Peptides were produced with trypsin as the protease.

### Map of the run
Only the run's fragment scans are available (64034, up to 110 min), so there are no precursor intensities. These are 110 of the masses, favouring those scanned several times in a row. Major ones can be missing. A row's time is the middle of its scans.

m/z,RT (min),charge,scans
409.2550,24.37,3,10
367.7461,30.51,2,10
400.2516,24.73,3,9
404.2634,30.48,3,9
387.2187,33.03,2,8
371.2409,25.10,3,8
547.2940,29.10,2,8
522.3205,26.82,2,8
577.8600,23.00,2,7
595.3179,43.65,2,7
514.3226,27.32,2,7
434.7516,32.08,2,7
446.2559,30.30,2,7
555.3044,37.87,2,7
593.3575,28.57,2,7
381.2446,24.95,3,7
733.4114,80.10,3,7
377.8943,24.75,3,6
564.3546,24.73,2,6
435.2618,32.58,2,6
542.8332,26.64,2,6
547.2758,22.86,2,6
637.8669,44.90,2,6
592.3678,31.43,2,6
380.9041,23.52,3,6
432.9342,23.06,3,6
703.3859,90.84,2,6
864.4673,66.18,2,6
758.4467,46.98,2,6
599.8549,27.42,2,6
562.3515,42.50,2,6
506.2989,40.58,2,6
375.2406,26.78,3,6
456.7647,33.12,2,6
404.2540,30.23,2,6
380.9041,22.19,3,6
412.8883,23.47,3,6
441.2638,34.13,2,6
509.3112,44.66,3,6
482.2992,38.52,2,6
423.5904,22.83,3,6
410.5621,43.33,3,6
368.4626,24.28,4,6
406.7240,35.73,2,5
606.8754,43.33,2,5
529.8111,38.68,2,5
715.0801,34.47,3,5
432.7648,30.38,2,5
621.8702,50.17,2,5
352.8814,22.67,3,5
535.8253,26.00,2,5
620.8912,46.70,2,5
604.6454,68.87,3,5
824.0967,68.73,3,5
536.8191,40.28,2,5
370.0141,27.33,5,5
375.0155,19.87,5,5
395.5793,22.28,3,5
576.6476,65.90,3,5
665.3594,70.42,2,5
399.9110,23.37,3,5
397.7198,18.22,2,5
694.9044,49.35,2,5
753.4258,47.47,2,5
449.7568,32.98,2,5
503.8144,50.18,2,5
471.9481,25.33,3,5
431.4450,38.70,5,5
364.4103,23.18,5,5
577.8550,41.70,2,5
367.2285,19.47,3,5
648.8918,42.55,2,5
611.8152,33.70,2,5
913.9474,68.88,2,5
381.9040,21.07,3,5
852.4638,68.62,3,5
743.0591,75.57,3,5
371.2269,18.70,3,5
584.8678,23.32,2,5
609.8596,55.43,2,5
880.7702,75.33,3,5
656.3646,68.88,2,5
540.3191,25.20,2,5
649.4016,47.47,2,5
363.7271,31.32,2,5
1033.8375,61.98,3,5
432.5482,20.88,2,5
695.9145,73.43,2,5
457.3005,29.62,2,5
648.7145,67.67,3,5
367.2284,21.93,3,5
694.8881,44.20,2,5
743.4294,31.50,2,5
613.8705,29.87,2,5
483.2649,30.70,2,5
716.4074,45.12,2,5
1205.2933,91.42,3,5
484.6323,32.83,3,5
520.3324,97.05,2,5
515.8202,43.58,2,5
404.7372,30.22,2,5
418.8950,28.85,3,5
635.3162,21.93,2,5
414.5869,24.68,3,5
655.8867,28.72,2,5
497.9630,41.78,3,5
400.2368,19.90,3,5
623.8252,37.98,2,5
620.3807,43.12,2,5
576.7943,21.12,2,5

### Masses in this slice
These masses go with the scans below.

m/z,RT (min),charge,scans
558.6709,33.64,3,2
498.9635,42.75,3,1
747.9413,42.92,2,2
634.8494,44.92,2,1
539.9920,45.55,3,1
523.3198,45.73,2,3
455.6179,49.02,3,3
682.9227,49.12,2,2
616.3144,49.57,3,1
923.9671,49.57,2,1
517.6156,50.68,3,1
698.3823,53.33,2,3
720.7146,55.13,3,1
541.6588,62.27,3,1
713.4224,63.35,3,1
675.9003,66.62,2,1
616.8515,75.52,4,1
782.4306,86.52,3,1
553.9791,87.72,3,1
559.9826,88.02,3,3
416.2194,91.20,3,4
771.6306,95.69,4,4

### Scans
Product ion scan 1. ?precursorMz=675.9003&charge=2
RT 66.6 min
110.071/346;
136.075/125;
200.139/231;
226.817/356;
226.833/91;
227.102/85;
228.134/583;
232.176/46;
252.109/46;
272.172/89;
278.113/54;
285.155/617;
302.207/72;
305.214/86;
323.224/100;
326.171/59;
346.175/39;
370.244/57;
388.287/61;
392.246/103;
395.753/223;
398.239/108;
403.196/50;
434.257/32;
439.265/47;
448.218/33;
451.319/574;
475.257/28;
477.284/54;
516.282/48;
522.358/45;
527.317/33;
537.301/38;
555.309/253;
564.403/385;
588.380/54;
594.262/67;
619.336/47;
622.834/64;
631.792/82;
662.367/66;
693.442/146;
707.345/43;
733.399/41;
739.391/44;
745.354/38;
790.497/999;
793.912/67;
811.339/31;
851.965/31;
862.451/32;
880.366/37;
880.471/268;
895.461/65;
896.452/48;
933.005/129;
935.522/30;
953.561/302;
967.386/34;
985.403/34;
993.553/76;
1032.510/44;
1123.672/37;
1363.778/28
Annotation: y1 +K[TMTpro] = 451.319, y2 +I = 564.403, y3 +E = 693.442, y4 +P = 790.497, y4++ = 395.753, y5 +Y = 953.561, y5++ = 477.284, y7 +GI = 1123.672, b2 +NI = 228.134, b3 +G = 285.155, b4 +I = 398.239, a2 = 200.139, a4 = 370.244, PE internal = 227.102, imm Y = 136.075, tag ion = 305.214
Candidate peptides:
1) NIGIYPEIK[TMTpro] - high, 99%

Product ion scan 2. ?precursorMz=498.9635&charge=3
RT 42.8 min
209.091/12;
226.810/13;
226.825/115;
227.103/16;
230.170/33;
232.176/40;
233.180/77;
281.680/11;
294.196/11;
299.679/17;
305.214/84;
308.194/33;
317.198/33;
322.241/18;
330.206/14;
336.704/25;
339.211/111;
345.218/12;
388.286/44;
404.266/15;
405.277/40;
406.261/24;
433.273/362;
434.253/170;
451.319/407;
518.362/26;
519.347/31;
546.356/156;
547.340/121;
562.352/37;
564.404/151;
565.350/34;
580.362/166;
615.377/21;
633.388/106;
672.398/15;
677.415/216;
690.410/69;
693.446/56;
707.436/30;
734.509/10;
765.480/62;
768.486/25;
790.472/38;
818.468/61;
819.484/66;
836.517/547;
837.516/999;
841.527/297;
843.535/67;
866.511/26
Annotation: y1 +K[TMTpro] = 451.319, y2 +E = 580.362, y3 +P = 677.415, y3++ = 339.211, b1 +[TMTpro]-Q = 433.273, b2 +L = 546.356, b3 +S = 633.388, b4 +G = 690.410, b5 +Q = 818.468, y2-H2O = 562.352, y2-H2O++ = 281.680, y3-H2O++ = 330.206, b3-H2O = 615.377, b4-H2O = 672.398, a1 = 405.277, a2 = 518.362, a5 = 790.472, tag ion = 305.214
Candidate peptides:
1) [TMTpro]-QLSGQPEK[TMTpro] - high, 99%

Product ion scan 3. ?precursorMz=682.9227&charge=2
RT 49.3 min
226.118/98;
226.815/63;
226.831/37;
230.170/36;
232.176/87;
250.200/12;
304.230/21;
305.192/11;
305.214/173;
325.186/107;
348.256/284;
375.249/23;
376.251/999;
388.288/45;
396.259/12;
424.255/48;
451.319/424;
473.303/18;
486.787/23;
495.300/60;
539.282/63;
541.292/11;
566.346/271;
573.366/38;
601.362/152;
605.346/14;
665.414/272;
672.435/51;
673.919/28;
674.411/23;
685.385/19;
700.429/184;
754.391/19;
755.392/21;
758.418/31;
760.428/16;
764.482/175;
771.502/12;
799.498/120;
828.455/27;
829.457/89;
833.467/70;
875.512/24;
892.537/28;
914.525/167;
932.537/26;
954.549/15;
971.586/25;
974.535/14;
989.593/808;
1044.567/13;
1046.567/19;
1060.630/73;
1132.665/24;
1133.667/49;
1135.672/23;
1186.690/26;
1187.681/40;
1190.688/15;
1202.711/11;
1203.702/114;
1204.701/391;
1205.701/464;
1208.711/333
Annotation: y1 +K[TMTpro] = 451.319, y2 +D = 566.346, y3 +V = 665.414, y4 +V = 764.482, y5 +Q = 892.537, y6 +P = 989.593, y6++ = 495.300, b1 +[TMTpro]-A = 376.251, b2 +P = 473.303, b3 +Q = 601.362, b4 +V = 700.429, b5 +V = 799.498, b6 +D = 914.525, y5-NH3 = 875.512, y6-H2O = 971.586, y6-NH3++ = 486.787, a1 = 348.256, a3 = 573.366, a4 = 672.435, a5 = 771.502, prec-H2O++ = 673.919, prec-NH3++ = 674.411, PQ internal = 226.118, PQV internal = 325.186, PQVV internal = 424.255, PQVVD internal = 539.282, tag ion = 305.214
Candidate peptides:
1) [TMTpro]-APQVVDK[TMTpro] - high, 99%

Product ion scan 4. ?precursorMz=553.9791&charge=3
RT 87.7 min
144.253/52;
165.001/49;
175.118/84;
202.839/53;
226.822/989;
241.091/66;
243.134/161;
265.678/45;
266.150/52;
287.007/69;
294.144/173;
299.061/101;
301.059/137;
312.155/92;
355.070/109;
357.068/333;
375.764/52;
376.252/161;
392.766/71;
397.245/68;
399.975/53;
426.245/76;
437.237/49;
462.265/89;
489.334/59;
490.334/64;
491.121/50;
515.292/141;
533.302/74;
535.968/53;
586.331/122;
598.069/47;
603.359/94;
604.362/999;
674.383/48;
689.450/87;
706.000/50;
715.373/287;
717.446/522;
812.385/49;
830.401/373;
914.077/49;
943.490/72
Annotation: no assignments
Candidate peptides: no reliable match

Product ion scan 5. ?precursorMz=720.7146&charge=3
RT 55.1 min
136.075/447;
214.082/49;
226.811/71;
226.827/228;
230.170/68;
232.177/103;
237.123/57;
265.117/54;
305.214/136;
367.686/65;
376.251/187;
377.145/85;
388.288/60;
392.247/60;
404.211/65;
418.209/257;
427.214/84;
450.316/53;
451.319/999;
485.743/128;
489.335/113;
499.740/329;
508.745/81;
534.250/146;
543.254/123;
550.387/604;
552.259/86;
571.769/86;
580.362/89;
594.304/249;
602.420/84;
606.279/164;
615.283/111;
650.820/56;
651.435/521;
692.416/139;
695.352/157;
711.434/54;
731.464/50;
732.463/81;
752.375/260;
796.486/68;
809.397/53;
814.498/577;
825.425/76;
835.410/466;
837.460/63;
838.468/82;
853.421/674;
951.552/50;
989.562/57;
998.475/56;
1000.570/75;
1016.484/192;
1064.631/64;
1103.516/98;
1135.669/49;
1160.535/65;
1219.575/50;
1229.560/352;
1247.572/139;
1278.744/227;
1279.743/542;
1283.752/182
Annotation: y1 +K[TMTpro] = 451.319, y2 +V = 550.387, y3 +T = 651.435, y4 +Y = 814.498, b1 +[TMTpro]-S = 392.247, b3 +SD = 594.304, b4 +T = 695.352, b5 +G = 752.375, b6 +T = 853.421, b7 +Y = 1016.484, b8 +S = 1103.516, b9 +G = 1160.535, b10 +S = 1247.572, y4-H2O = 796.486, b6-H2O = 835.410, b7-H2O = 998.475, b10-H2O = 1229.560, a6 = 825.425, a10 = 1219.575, TY-CO internal = 237.123, TY internal = 265.117, imm Y = 136.075, tag ion = 305.214
Candidate peptides:
1) [TMTpro]-SSDTGTYSGSVYTVK[TMTpro] - high, 99%

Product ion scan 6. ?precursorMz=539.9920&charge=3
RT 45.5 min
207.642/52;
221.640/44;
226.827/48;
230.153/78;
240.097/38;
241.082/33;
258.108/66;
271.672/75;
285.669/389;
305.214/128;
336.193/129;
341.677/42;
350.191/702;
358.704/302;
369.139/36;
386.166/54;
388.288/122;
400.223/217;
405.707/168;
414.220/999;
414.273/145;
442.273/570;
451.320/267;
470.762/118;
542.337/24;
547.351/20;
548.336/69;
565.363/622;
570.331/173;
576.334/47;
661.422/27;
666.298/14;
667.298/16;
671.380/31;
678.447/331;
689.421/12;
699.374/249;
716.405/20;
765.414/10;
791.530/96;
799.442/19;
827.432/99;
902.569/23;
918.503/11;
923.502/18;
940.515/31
Annotation: y1 +K[TMTpro] = 451.320, y2 +N = 565.363, y3 +L = 678.447, y4 +L = 791.530, b1 +[TMTpro]-H = 442.273, b1++ = 221.640, b2 +Q = 570.331, b2++ = 285.669, b3 +E = 699.374, b3++ = 350.191, b4 +Q = 827.432, b4++ = 414.220, b5 +L = 940.515, b5++ = 470.762, y2-H2O = 547.351, y2-NH3 = 548.336, y3-NH3 = 661.422, y5-NH3 = 902.569, b3-NH3++ = 341.677, b4-NH3++ = 405.707, a2 = 542.337, a3 = 671.380, a4 = 799.442, QE-H2O internal = 240.097, QE internal = 258.108, QEQ internal = 386.166, tag ion = 305.214
Candidate peptides:
1) [TMTpro]-HQEQLLNK[TMTpro] - high, 99%

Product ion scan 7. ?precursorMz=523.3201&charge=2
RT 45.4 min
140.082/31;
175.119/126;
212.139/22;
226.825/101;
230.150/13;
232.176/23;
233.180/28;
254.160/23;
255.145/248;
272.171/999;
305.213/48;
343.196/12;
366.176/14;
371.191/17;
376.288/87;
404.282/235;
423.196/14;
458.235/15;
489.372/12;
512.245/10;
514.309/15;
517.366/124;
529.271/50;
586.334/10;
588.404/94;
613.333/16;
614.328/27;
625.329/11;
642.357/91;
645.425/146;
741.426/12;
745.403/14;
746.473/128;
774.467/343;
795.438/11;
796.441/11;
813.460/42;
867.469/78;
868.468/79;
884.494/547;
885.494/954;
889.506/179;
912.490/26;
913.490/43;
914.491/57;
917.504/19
Annotation: y1 +R = 175.119, y2 +P = 272.171, y4 +GE = 458.235, y5 +A = 529.271, y6 +L = 642.357, b1 +[TMTpro]-V = 404.282, b2 +L = 517.366, b3 +A = 588.404, b4 +G = 645.425, b5 +E = 774.467, y2-H2O = 254.160, y2-NH3 = 255.145, y5-NH3 = 512.245, y6-NH3 = 625.329, a1 = 376.288, a2 = 489.372, a5 = 746.473, prec-H2O++ = 514.309, LAGE internal = 371.191, tag ion = 305.213
Candidate peptides:
1) [TMTpro]-VLAGEPR - fairly high, 95%

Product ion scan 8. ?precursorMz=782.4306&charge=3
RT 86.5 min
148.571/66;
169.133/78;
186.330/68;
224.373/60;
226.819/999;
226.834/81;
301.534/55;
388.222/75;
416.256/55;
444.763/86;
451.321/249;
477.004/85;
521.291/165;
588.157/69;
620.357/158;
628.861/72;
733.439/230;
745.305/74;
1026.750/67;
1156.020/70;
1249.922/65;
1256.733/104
Annotation: no assignments
Candidate peptides: no reliable match

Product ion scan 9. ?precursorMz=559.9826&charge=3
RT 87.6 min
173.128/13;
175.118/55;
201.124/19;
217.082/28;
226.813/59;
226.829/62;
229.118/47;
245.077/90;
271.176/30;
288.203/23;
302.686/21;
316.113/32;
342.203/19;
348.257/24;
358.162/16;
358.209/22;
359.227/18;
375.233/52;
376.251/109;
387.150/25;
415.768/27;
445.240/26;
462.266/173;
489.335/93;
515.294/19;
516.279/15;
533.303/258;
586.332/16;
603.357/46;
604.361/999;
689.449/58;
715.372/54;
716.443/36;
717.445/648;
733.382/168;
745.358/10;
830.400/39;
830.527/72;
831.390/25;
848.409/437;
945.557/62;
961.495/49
Annotation: y1 +R = 175.118, y2 +I = 288.203, y3 +S = 375.233, y4 +S = 462.266, y5 +A = 533.303, y7 +EA = 733.382, y8 +D = 848.409, y9 +I = 961.495, b1 +[TMTpro]-A = 376.251, b2 +I = 489.335, b3 +D = 604.361, b4 +L = 717.445, b5 +I = 830.527, b6 +D = 945.557, y2-NH3 = 271.176, y3-NH3 = 358.209, y4-NH3 = 445.240, y5-H2O = 515.294, y5-NH3 = 516.279, y6-H2O = 586.332, y7-H2O = 715.372, y8-H2O = 830.400, y8-NH3 = 831.390, a1 = 348.257, a4 = 689.449, SI-CO internal = 173.128, SI internal = 201.124, DE-CO internal = 217.082, ID internal = 229.118, DE internal = 245.077, DEA internal = 316.113, IDL internal = 342.203, IDE internal = 358.162, DEAA internal = 387.150
Candidate peptides:
1) [TMTpro]-AIDLIDEAASSIR - high, 99%

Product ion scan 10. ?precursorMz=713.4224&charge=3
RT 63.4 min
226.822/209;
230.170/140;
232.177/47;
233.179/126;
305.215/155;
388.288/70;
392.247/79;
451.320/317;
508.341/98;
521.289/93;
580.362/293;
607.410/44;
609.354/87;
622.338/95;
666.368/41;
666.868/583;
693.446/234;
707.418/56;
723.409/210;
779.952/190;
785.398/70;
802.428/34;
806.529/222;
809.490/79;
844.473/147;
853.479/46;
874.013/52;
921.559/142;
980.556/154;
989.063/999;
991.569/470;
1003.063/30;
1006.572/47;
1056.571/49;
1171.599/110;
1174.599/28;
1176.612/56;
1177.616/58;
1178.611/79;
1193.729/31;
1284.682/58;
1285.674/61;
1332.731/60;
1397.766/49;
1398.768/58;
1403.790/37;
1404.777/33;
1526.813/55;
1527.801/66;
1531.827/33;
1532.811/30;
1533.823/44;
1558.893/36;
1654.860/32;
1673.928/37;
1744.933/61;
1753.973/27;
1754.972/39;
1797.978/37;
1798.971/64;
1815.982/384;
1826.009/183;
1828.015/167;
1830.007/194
Annotation: y1 +K[TMTpro] = 451.320, y2 +E = 580.362, y3 +I = 693.446, y4 +I = 806.529, y5 +D = 921.559, y8++ +TYK[TMTpro] = 809.490, y9++ +E = 874.013, b1 +[TMTpro]-S = 392.247, b2 +E = 521.289, b3 +T = 622.338, b4 +Y = 785.398, b5++ +K[TMTpro] = 609.354, b6 +D = 1332.731, b6++ = 666.868, b7++ +I = 723.409, b8 +I = 1558.893, b8++ = 779.952, b9++ +E = 844.473, prec-H2O+++ = 707.418, tag ion = 305.215
Candidate peptides:
1) [TMTpro]-SETYK[TMTpro]DIIEK[TMTpro] - high, 99%

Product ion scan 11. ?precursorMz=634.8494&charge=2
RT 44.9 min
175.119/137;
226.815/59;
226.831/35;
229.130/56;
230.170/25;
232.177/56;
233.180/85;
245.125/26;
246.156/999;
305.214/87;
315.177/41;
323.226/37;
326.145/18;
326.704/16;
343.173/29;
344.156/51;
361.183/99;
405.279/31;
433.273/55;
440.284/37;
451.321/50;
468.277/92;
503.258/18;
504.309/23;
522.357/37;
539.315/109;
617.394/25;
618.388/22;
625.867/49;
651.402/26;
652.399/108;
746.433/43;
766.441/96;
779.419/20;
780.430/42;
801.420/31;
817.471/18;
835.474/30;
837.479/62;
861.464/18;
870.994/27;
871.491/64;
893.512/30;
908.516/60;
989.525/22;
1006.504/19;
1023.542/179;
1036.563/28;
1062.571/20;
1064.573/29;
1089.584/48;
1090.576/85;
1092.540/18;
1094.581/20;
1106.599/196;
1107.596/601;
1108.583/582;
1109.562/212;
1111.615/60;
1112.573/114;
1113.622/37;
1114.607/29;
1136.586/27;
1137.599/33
Annotation: y1 +R = 175.119, y2 +A = 246.156, y3 +N[Deamidated] = 361.183, y5 +AA = 503.258, y8 +ALN = 801.420, b1 +[TMTpro]-Y = 468.277, b2 +A = 539.315, b3 +L = 652.399, b4 +N = 766.441, b5 +A = 837.479, b6 +A = 908.516, b7 +N[Deamidated] = 1023.542, b8 +A = 1094.581, y2-NH3 = 229.130, y3-H2O = 343.173, y3-NH3 = 344.156, a1 = 440.284, tag ion = 305.214
Candidate peptides:
1) [TMTpro]-YALNAAN[Deamidated]AR - high, 99%

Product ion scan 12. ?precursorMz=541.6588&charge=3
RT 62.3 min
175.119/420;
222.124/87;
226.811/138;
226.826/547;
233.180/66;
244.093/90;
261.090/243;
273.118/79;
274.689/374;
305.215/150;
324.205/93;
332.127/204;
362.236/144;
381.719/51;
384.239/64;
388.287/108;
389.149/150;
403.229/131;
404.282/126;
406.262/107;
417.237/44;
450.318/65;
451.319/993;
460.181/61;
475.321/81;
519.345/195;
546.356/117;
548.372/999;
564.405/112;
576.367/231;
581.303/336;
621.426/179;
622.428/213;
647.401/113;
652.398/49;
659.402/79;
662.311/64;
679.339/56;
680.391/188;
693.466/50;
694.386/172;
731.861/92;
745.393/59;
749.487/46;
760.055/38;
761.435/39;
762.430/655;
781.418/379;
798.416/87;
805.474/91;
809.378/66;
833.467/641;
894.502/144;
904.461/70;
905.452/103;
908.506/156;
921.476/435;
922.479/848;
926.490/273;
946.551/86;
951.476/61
Annotation: y1 +K[TMTpro] = 451.319, y2 +P = 548.372, y2++ = 274.689, b1 +[TMTpro]-T = 406.262, b2 +L = 519.345, b3 +G = 576.367, b4 +A = 647.401, b5 +D = 762.430, b6 +A = 833.467, b7 +L = 946.551, y3-H2O = 659.402, a6 = 805.474, GAD internal = 244.093, tag ion = 305.215
Candidate peptides:
1) [TMTpro]-TLGADALEPK[TMTpro] - high, 99%

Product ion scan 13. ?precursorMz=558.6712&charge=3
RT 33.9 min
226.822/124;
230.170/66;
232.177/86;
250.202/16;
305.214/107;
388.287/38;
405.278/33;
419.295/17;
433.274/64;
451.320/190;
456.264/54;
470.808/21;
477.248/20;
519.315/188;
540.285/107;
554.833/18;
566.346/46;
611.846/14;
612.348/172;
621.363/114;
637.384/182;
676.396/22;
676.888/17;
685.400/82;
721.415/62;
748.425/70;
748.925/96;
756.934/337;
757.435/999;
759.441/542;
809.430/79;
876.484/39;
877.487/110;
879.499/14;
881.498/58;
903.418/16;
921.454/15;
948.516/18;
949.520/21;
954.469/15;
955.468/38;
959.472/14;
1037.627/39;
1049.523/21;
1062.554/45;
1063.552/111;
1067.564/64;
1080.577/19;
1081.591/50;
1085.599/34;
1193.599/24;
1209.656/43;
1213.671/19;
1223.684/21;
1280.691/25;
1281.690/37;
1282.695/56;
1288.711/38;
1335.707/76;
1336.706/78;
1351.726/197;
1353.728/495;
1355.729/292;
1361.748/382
Annotation: y1 +K[TMTpro] = 451.320, y2 +D = 566.346, y3 +A = 637.384, y5 +GD = 809.430, b1 +[TMTpro]-Q = 433.274, b4 +K[TMTpro]GD = 1037.627, b4++ = 519.315, b5++ +A = 554.833, b6 +D = 1223.684, b6++ = 612.348, a1 = 405.278, tag ion = 305.214
Candidate peptides:
1) [TMTpro]-QK[TMTpro]GDADK[TMTpro] - high, 99%

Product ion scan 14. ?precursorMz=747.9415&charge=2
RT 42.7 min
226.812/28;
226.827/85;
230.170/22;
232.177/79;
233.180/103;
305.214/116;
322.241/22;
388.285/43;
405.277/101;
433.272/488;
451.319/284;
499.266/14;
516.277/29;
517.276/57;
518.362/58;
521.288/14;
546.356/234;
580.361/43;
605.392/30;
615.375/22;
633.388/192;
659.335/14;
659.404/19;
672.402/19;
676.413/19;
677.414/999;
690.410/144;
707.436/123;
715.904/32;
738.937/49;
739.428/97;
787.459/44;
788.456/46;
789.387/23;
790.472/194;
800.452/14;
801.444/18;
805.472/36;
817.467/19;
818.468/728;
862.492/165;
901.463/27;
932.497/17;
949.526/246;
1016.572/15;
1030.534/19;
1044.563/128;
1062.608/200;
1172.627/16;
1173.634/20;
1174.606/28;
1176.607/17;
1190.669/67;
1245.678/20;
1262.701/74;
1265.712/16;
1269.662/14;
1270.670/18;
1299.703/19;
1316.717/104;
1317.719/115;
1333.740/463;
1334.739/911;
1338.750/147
Same neutral mass as scan 2, in a different charge state and at about the same time. The peaks in common include scan 2's b1, b2, b3, b4, b5, y1, y2 and y3.
Annotation: y1 +K[TMTpro] = 451.319, y2 +E = 580.361, y3 +P = 677.414, y4 +Q = 805.472, y5 +G = 862.492, y6 +S = 949.526, y7 +L = 1062.608, b1 +[TMTpro]-Q = 433.272, b2 +L = 546.356, b3 +S = 633.388, b4 +G = 690.410, b5 +Q = 818.468, b7 +PE = 1044.563, y3-H2O = 659.404, y4-H2O = 787.459, y6-NH3 = 932.497, b3-H2O = 615.375, b4-H2O = 672.402, b5-H2O = 800.452, b5-NH3 = 801.444, a1 = 405.277, a2 = 518.362, a3 = 605.392, a5 = 790.472, a7 = 1016.572, prec-H2O++ = 738.937, prec-NH3++ = 739.428, tag ion = 305.214
Candidate peptides:
1) [TMTpro]-QLSGQPEK[TMTpro] - high, 99%

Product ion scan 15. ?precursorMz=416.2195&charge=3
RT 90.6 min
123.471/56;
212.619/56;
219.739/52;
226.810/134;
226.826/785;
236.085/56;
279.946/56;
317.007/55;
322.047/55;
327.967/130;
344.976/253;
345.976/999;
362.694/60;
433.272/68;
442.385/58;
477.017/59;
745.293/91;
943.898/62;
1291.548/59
Annotation: no assignments
Candidate peptides: no peptide assigned

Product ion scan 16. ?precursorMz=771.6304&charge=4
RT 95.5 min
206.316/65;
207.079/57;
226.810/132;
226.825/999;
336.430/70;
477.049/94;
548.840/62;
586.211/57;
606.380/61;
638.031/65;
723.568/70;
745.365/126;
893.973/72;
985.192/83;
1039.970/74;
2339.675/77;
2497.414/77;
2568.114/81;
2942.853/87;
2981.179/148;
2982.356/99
Annotation: no assignments
Candidate peptides: unassigned

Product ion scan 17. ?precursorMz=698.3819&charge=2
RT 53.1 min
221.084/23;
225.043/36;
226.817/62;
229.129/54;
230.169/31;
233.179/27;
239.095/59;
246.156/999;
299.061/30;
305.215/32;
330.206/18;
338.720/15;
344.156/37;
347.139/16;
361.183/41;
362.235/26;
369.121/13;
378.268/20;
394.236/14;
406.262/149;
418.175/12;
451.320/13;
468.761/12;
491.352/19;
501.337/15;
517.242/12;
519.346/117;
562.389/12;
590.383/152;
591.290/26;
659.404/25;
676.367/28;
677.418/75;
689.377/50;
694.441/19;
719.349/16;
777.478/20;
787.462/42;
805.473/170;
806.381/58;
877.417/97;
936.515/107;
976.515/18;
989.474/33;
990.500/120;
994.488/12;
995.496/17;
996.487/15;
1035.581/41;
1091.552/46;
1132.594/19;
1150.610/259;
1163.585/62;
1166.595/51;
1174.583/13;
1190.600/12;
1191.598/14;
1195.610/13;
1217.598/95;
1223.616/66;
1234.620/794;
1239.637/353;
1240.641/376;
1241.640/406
Annotation: y2 +AR = 246.156, y3 +D = 361.183, y5 +MV = 591.290, y6 +Q = 719.349, y7 +S = 806.381, y8 +A = 877.417, y9 +I = 990.500, b1 +[TMTpro]-T = 406.262, b2 +I = 519.346, b3 +A = 590.383, b4 +S = 677.418, b5 +Q = 805.473, b6 +M = 936.515, b7 +V = 1035.581, b8 +D = 1150.610, y2-NH3 = 229.129, y3-NH3 = 344.156, b2-H2O = 501.337, b4-H2O = 659.404, b5-H2O = 787.462, b8-H2O = 1132.594, a1 = 378.268, a2 = 491.352, a3 = 562.389, a5 = 777.478, prec-H2O++ = 689.377, SQM internal = 347.139, ASQM internal = 418.175, tag ion = 305.215
Candidate peptides:
1) [TMTpro]-TIASQMVDAR - high, 99%

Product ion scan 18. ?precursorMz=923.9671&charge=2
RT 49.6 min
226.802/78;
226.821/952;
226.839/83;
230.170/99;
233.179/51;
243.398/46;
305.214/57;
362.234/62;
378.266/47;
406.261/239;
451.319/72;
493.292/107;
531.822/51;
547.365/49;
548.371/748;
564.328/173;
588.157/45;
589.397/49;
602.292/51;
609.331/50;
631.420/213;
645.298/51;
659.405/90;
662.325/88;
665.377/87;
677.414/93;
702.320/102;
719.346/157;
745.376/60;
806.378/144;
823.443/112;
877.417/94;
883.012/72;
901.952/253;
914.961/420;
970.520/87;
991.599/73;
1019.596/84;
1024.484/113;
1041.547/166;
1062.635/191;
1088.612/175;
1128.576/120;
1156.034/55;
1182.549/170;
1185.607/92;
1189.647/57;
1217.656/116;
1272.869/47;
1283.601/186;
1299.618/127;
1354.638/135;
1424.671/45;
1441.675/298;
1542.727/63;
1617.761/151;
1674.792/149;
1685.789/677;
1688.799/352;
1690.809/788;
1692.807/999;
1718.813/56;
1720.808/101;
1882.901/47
Annotation: y6 = 662.325, y7 +G = 719.346, y8 +S = 806.378, y9 +A = 877.417, y10 +F = 1024.484, y12 +GT = 1182.549, y13 +T = 1283.601, y14 +A = 1354.638, y15 +S = 1441.675, b1 +[TMTpro]-T = 406.261, b2 +S = 493.292, b3 +A = 564.328, b4 +T = 665.377, b6 +GT = 823.443, b7 +F = 970.520, b8 +A = 1041.547, b9 +S = 1128.576, b10 +G = 1185.607, y6-NH3 = 645.298, y7-NH3 = 702.320, a1 = 378.266, prec-H2O++ = 914.961, tag ion = 305.214
Candidate peptides:
1) [TMTpro]-TSATGTFASGPGTMTR - high, 99%

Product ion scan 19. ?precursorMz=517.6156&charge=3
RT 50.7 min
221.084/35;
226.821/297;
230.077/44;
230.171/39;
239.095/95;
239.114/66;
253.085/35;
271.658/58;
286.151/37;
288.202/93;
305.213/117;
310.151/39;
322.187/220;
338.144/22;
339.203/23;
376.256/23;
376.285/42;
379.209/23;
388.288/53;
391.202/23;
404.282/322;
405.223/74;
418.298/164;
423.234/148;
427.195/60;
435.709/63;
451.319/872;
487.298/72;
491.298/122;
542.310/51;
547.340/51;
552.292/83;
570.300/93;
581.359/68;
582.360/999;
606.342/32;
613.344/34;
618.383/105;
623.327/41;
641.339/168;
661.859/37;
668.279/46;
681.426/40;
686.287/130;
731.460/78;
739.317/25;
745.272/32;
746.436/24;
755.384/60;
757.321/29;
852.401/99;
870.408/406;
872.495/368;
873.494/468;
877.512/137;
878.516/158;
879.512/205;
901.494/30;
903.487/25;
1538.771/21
Annotation: y1 +K[TMTpro] = 451.319, y2 +M = 582.360, y3 +V = 681.426, b3 +IAH = 322.187, b4 +T = 423.234, b5 +F = 570.300, b6 +A = 641.339, b7 +N = 755.384, b8 +D = 870.408, b8++ = 435.709, b4-H2O = 405.223, b5-H2O = 552.292, b6-H2O = 623.327, b8-H2O = 852.401, b8-NH3++ = 427.195, a5 = 542.310, a6 = 613.344, ND internal = 230.077, HT internal = 239.114, AHT internal = 310.151, tag ion = 305.213
Candidate peptides:
1) IAHTFANDVMK[TMTpro] - high, 99%

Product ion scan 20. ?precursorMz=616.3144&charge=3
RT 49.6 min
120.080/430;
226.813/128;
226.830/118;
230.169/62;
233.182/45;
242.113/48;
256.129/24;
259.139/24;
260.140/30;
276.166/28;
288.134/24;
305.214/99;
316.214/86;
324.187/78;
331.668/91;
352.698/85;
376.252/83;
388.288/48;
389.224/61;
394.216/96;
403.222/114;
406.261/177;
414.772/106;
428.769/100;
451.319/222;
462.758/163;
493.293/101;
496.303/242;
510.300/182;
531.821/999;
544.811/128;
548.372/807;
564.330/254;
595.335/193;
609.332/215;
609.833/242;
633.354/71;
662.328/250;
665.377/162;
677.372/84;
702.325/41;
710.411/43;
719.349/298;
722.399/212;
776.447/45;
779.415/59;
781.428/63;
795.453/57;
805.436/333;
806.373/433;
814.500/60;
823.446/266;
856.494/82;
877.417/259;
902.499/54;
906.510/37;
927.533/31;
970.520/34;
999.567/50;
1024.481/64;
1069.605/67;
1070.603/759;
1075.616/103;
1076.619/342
The same neutral mass as scan 18, in a different charge state and at about the same time. Recurring here: scan 18's b4, b6, b7, y6, y7, y8, y9 and y10.
Annotation: y2 +TR = 276.166, y6 = 662.328, y6++ = 331.668, y7 +G = 719.349, y8 +S = 806.373, y9 +A = 877.417, y10 +F = 1024.481, b1 +[TMTpro]-T = 406.261, b2 +S = 493.293, b3 +A = 564.330, b4 +T = 665.377, b5 +G = 722.399, b6 +T = 823.446, b7 +F = 970.520, y2-NH3 = 259.139, y7-NH3 = 702.325, b6-H2O = 805.436, a6 = 795.453, SGP internal = 242.113, PGT internal = 256.129, imm F = 120.080, tag ion = 305.214
Candidate peptides:
1) [TMTpro]-TSATGTFASGPGTMTR - high, 99%

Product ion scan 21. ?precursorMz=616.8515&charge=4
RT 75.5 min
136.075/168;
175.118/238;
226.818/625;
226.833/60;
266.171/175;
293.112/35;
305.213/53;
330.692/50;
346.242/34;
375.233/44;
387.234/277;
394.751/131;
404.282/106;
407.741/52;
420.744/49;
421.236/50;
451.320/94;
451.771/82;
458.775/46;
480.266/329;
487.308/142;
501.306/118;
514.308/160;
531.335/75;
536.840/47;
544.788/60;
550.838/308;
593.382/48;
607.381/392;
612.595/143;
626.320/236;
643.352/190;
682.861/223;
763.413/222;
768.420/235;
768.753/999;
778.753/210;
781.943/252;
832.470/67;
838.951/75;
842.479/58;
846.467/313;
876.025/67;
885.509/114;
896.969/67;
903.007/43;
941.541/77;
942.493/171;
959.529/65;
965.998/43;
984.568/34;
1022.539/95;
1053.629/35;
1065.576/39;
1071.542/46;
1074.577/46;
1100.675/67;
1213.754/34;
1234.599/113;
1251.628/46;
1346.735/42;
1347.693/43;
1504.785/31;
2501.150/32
Annotation: y1 +R = 175.118, y4 +SLR = 531.335, y4++ = 266.171, y5++ +E = 330.692, y6++ +L = 387.234, y8 +GE = 959.529, y8++ = 480.266, y9++ +E = 544.788, y10 +Y = 1251.628, y10++ = 626.320, y11++ +I = 682.861, y14++ +NVV = 838.951, b1 +[TMTpro]-V = 404.282, b4++ +LRD = 394.751, b5++ +N = 451.771, b6++ +V = 501.306, b7 +V = 1100.675, b7++ = 550.838, b8 +I = 1213.754, b8++ = 607.381, b11++ +YEG = 781.943, b12++ +E = 846.467, b13++ +L = 903.007, y4-NH3 = 514.308, y5-NH3 = 643.352, y8-NH3 = 942.493, y9-NH3 = 1071.542, y10-NH3 = 1234.599, y11-NH3 = 1347.693, y16-NH3++ = 965.998, y17-NH3++ = 1022.539, b5-NH3 = 885.509, prec-NH3++++ = 612.595, YE internal = 293.112, imm Y = 136.075, tag ion = 305.213
Candidate peptides:
1) [TMTpro]-VLRDNVVIYEGELESLRR - high, 99%

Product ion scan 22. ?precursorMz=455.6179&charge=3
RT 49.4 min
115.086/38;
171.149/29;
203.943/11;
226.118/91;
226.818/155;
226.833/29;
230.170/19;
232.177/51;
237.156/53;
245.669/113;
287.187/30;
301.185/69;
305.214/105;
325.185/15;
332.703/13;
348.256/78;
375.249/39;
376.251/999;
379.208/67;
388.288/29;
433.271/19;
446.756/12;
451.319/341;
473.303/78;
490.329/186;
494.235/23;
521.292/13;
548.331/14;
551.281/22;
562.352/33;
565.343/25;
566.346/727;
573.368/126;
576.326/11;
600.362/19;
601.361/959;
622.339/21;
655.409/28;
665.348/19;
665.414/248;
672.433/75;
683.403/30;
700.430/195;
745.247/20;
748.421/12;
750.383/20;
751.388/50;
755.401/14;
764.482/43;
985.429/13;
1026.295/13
Same neutral mass as scan 3, at another charge and at about the same time. Shared peaks include that scan's b1, b2, b3, b4, y1, y2, y3 and y4.
Annotation: y1 +K[TMTpro] = 451.319, y2 +D = 566.346, y3 +V = 665.414, y4 +V = 764.482, b1 +[TMTpro]-A = 376.251, b2 +P = 473.303, b3 +Q = 601.361, b4 +V = 700.430, y2-H2O = 548.331, b4-NH3 = 683.403, a1 = 348.256, a3 = 573.368, a4 = 672.433, PQ internal = 226.118, PQV internal = 325.185, tag ion = 305.214
Candidate peptides:
1) [TMTpro]-APQVVDK[TMTpro] - high, 99%

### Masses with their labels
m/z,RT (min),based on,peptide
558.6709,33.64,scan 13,[TMTpro]-QK[TMTpro]GDADK[TMTpro]
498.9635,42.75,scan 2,[TMTpro]-QLSGQPEK[TMTpro]
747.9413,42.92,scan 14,[TMTpro]-QLSGQPEK[TMTpro]
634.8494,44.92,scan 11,[TMTpro]-YALNAAN[Deamidated]AR
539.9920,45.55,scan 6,[TMTpro]-HQEQLLNK[TMTpro]
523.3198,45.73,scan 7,[TMTpro]-VLAGEPR
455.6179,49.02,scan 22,[TMTpro]-APQVVDK[TMTpro]
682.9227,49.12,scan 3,[TMTpro]-APQVVDK[TMTpro]
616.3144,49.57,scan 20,[TMTpro]-TSATGTFASGPGTMTR
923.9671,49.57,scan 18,[TMTpro]-TSATGTFASGPGTMTR
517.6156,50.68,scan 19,IAHTFANDVMK[TMTpro]
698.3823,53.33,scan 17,[TMTpro]-TIASQMVDAR
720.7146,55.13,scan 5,[TMTpro]-SSDTGTYSGSVYTVK[TMTpro]
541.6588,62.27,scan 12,[TMTpro]-TLGADALEPK[TMTpro]
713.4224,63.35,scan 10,[TMTpro]-SETYK[TMTpro]DIIEK[TMTpro]
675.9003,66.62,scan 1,NIGIYPEIK[TMTpro]
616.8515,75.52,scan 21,[TMTpro]-VLRDNVVIYEGELESLRR
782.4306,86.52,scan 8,not assigned
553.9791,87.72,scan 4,not assigned
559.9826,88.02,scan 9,[TMTpro]-AIDLIDEAASSIR
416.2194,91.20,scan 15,not assigned
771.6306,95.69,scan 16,not assigned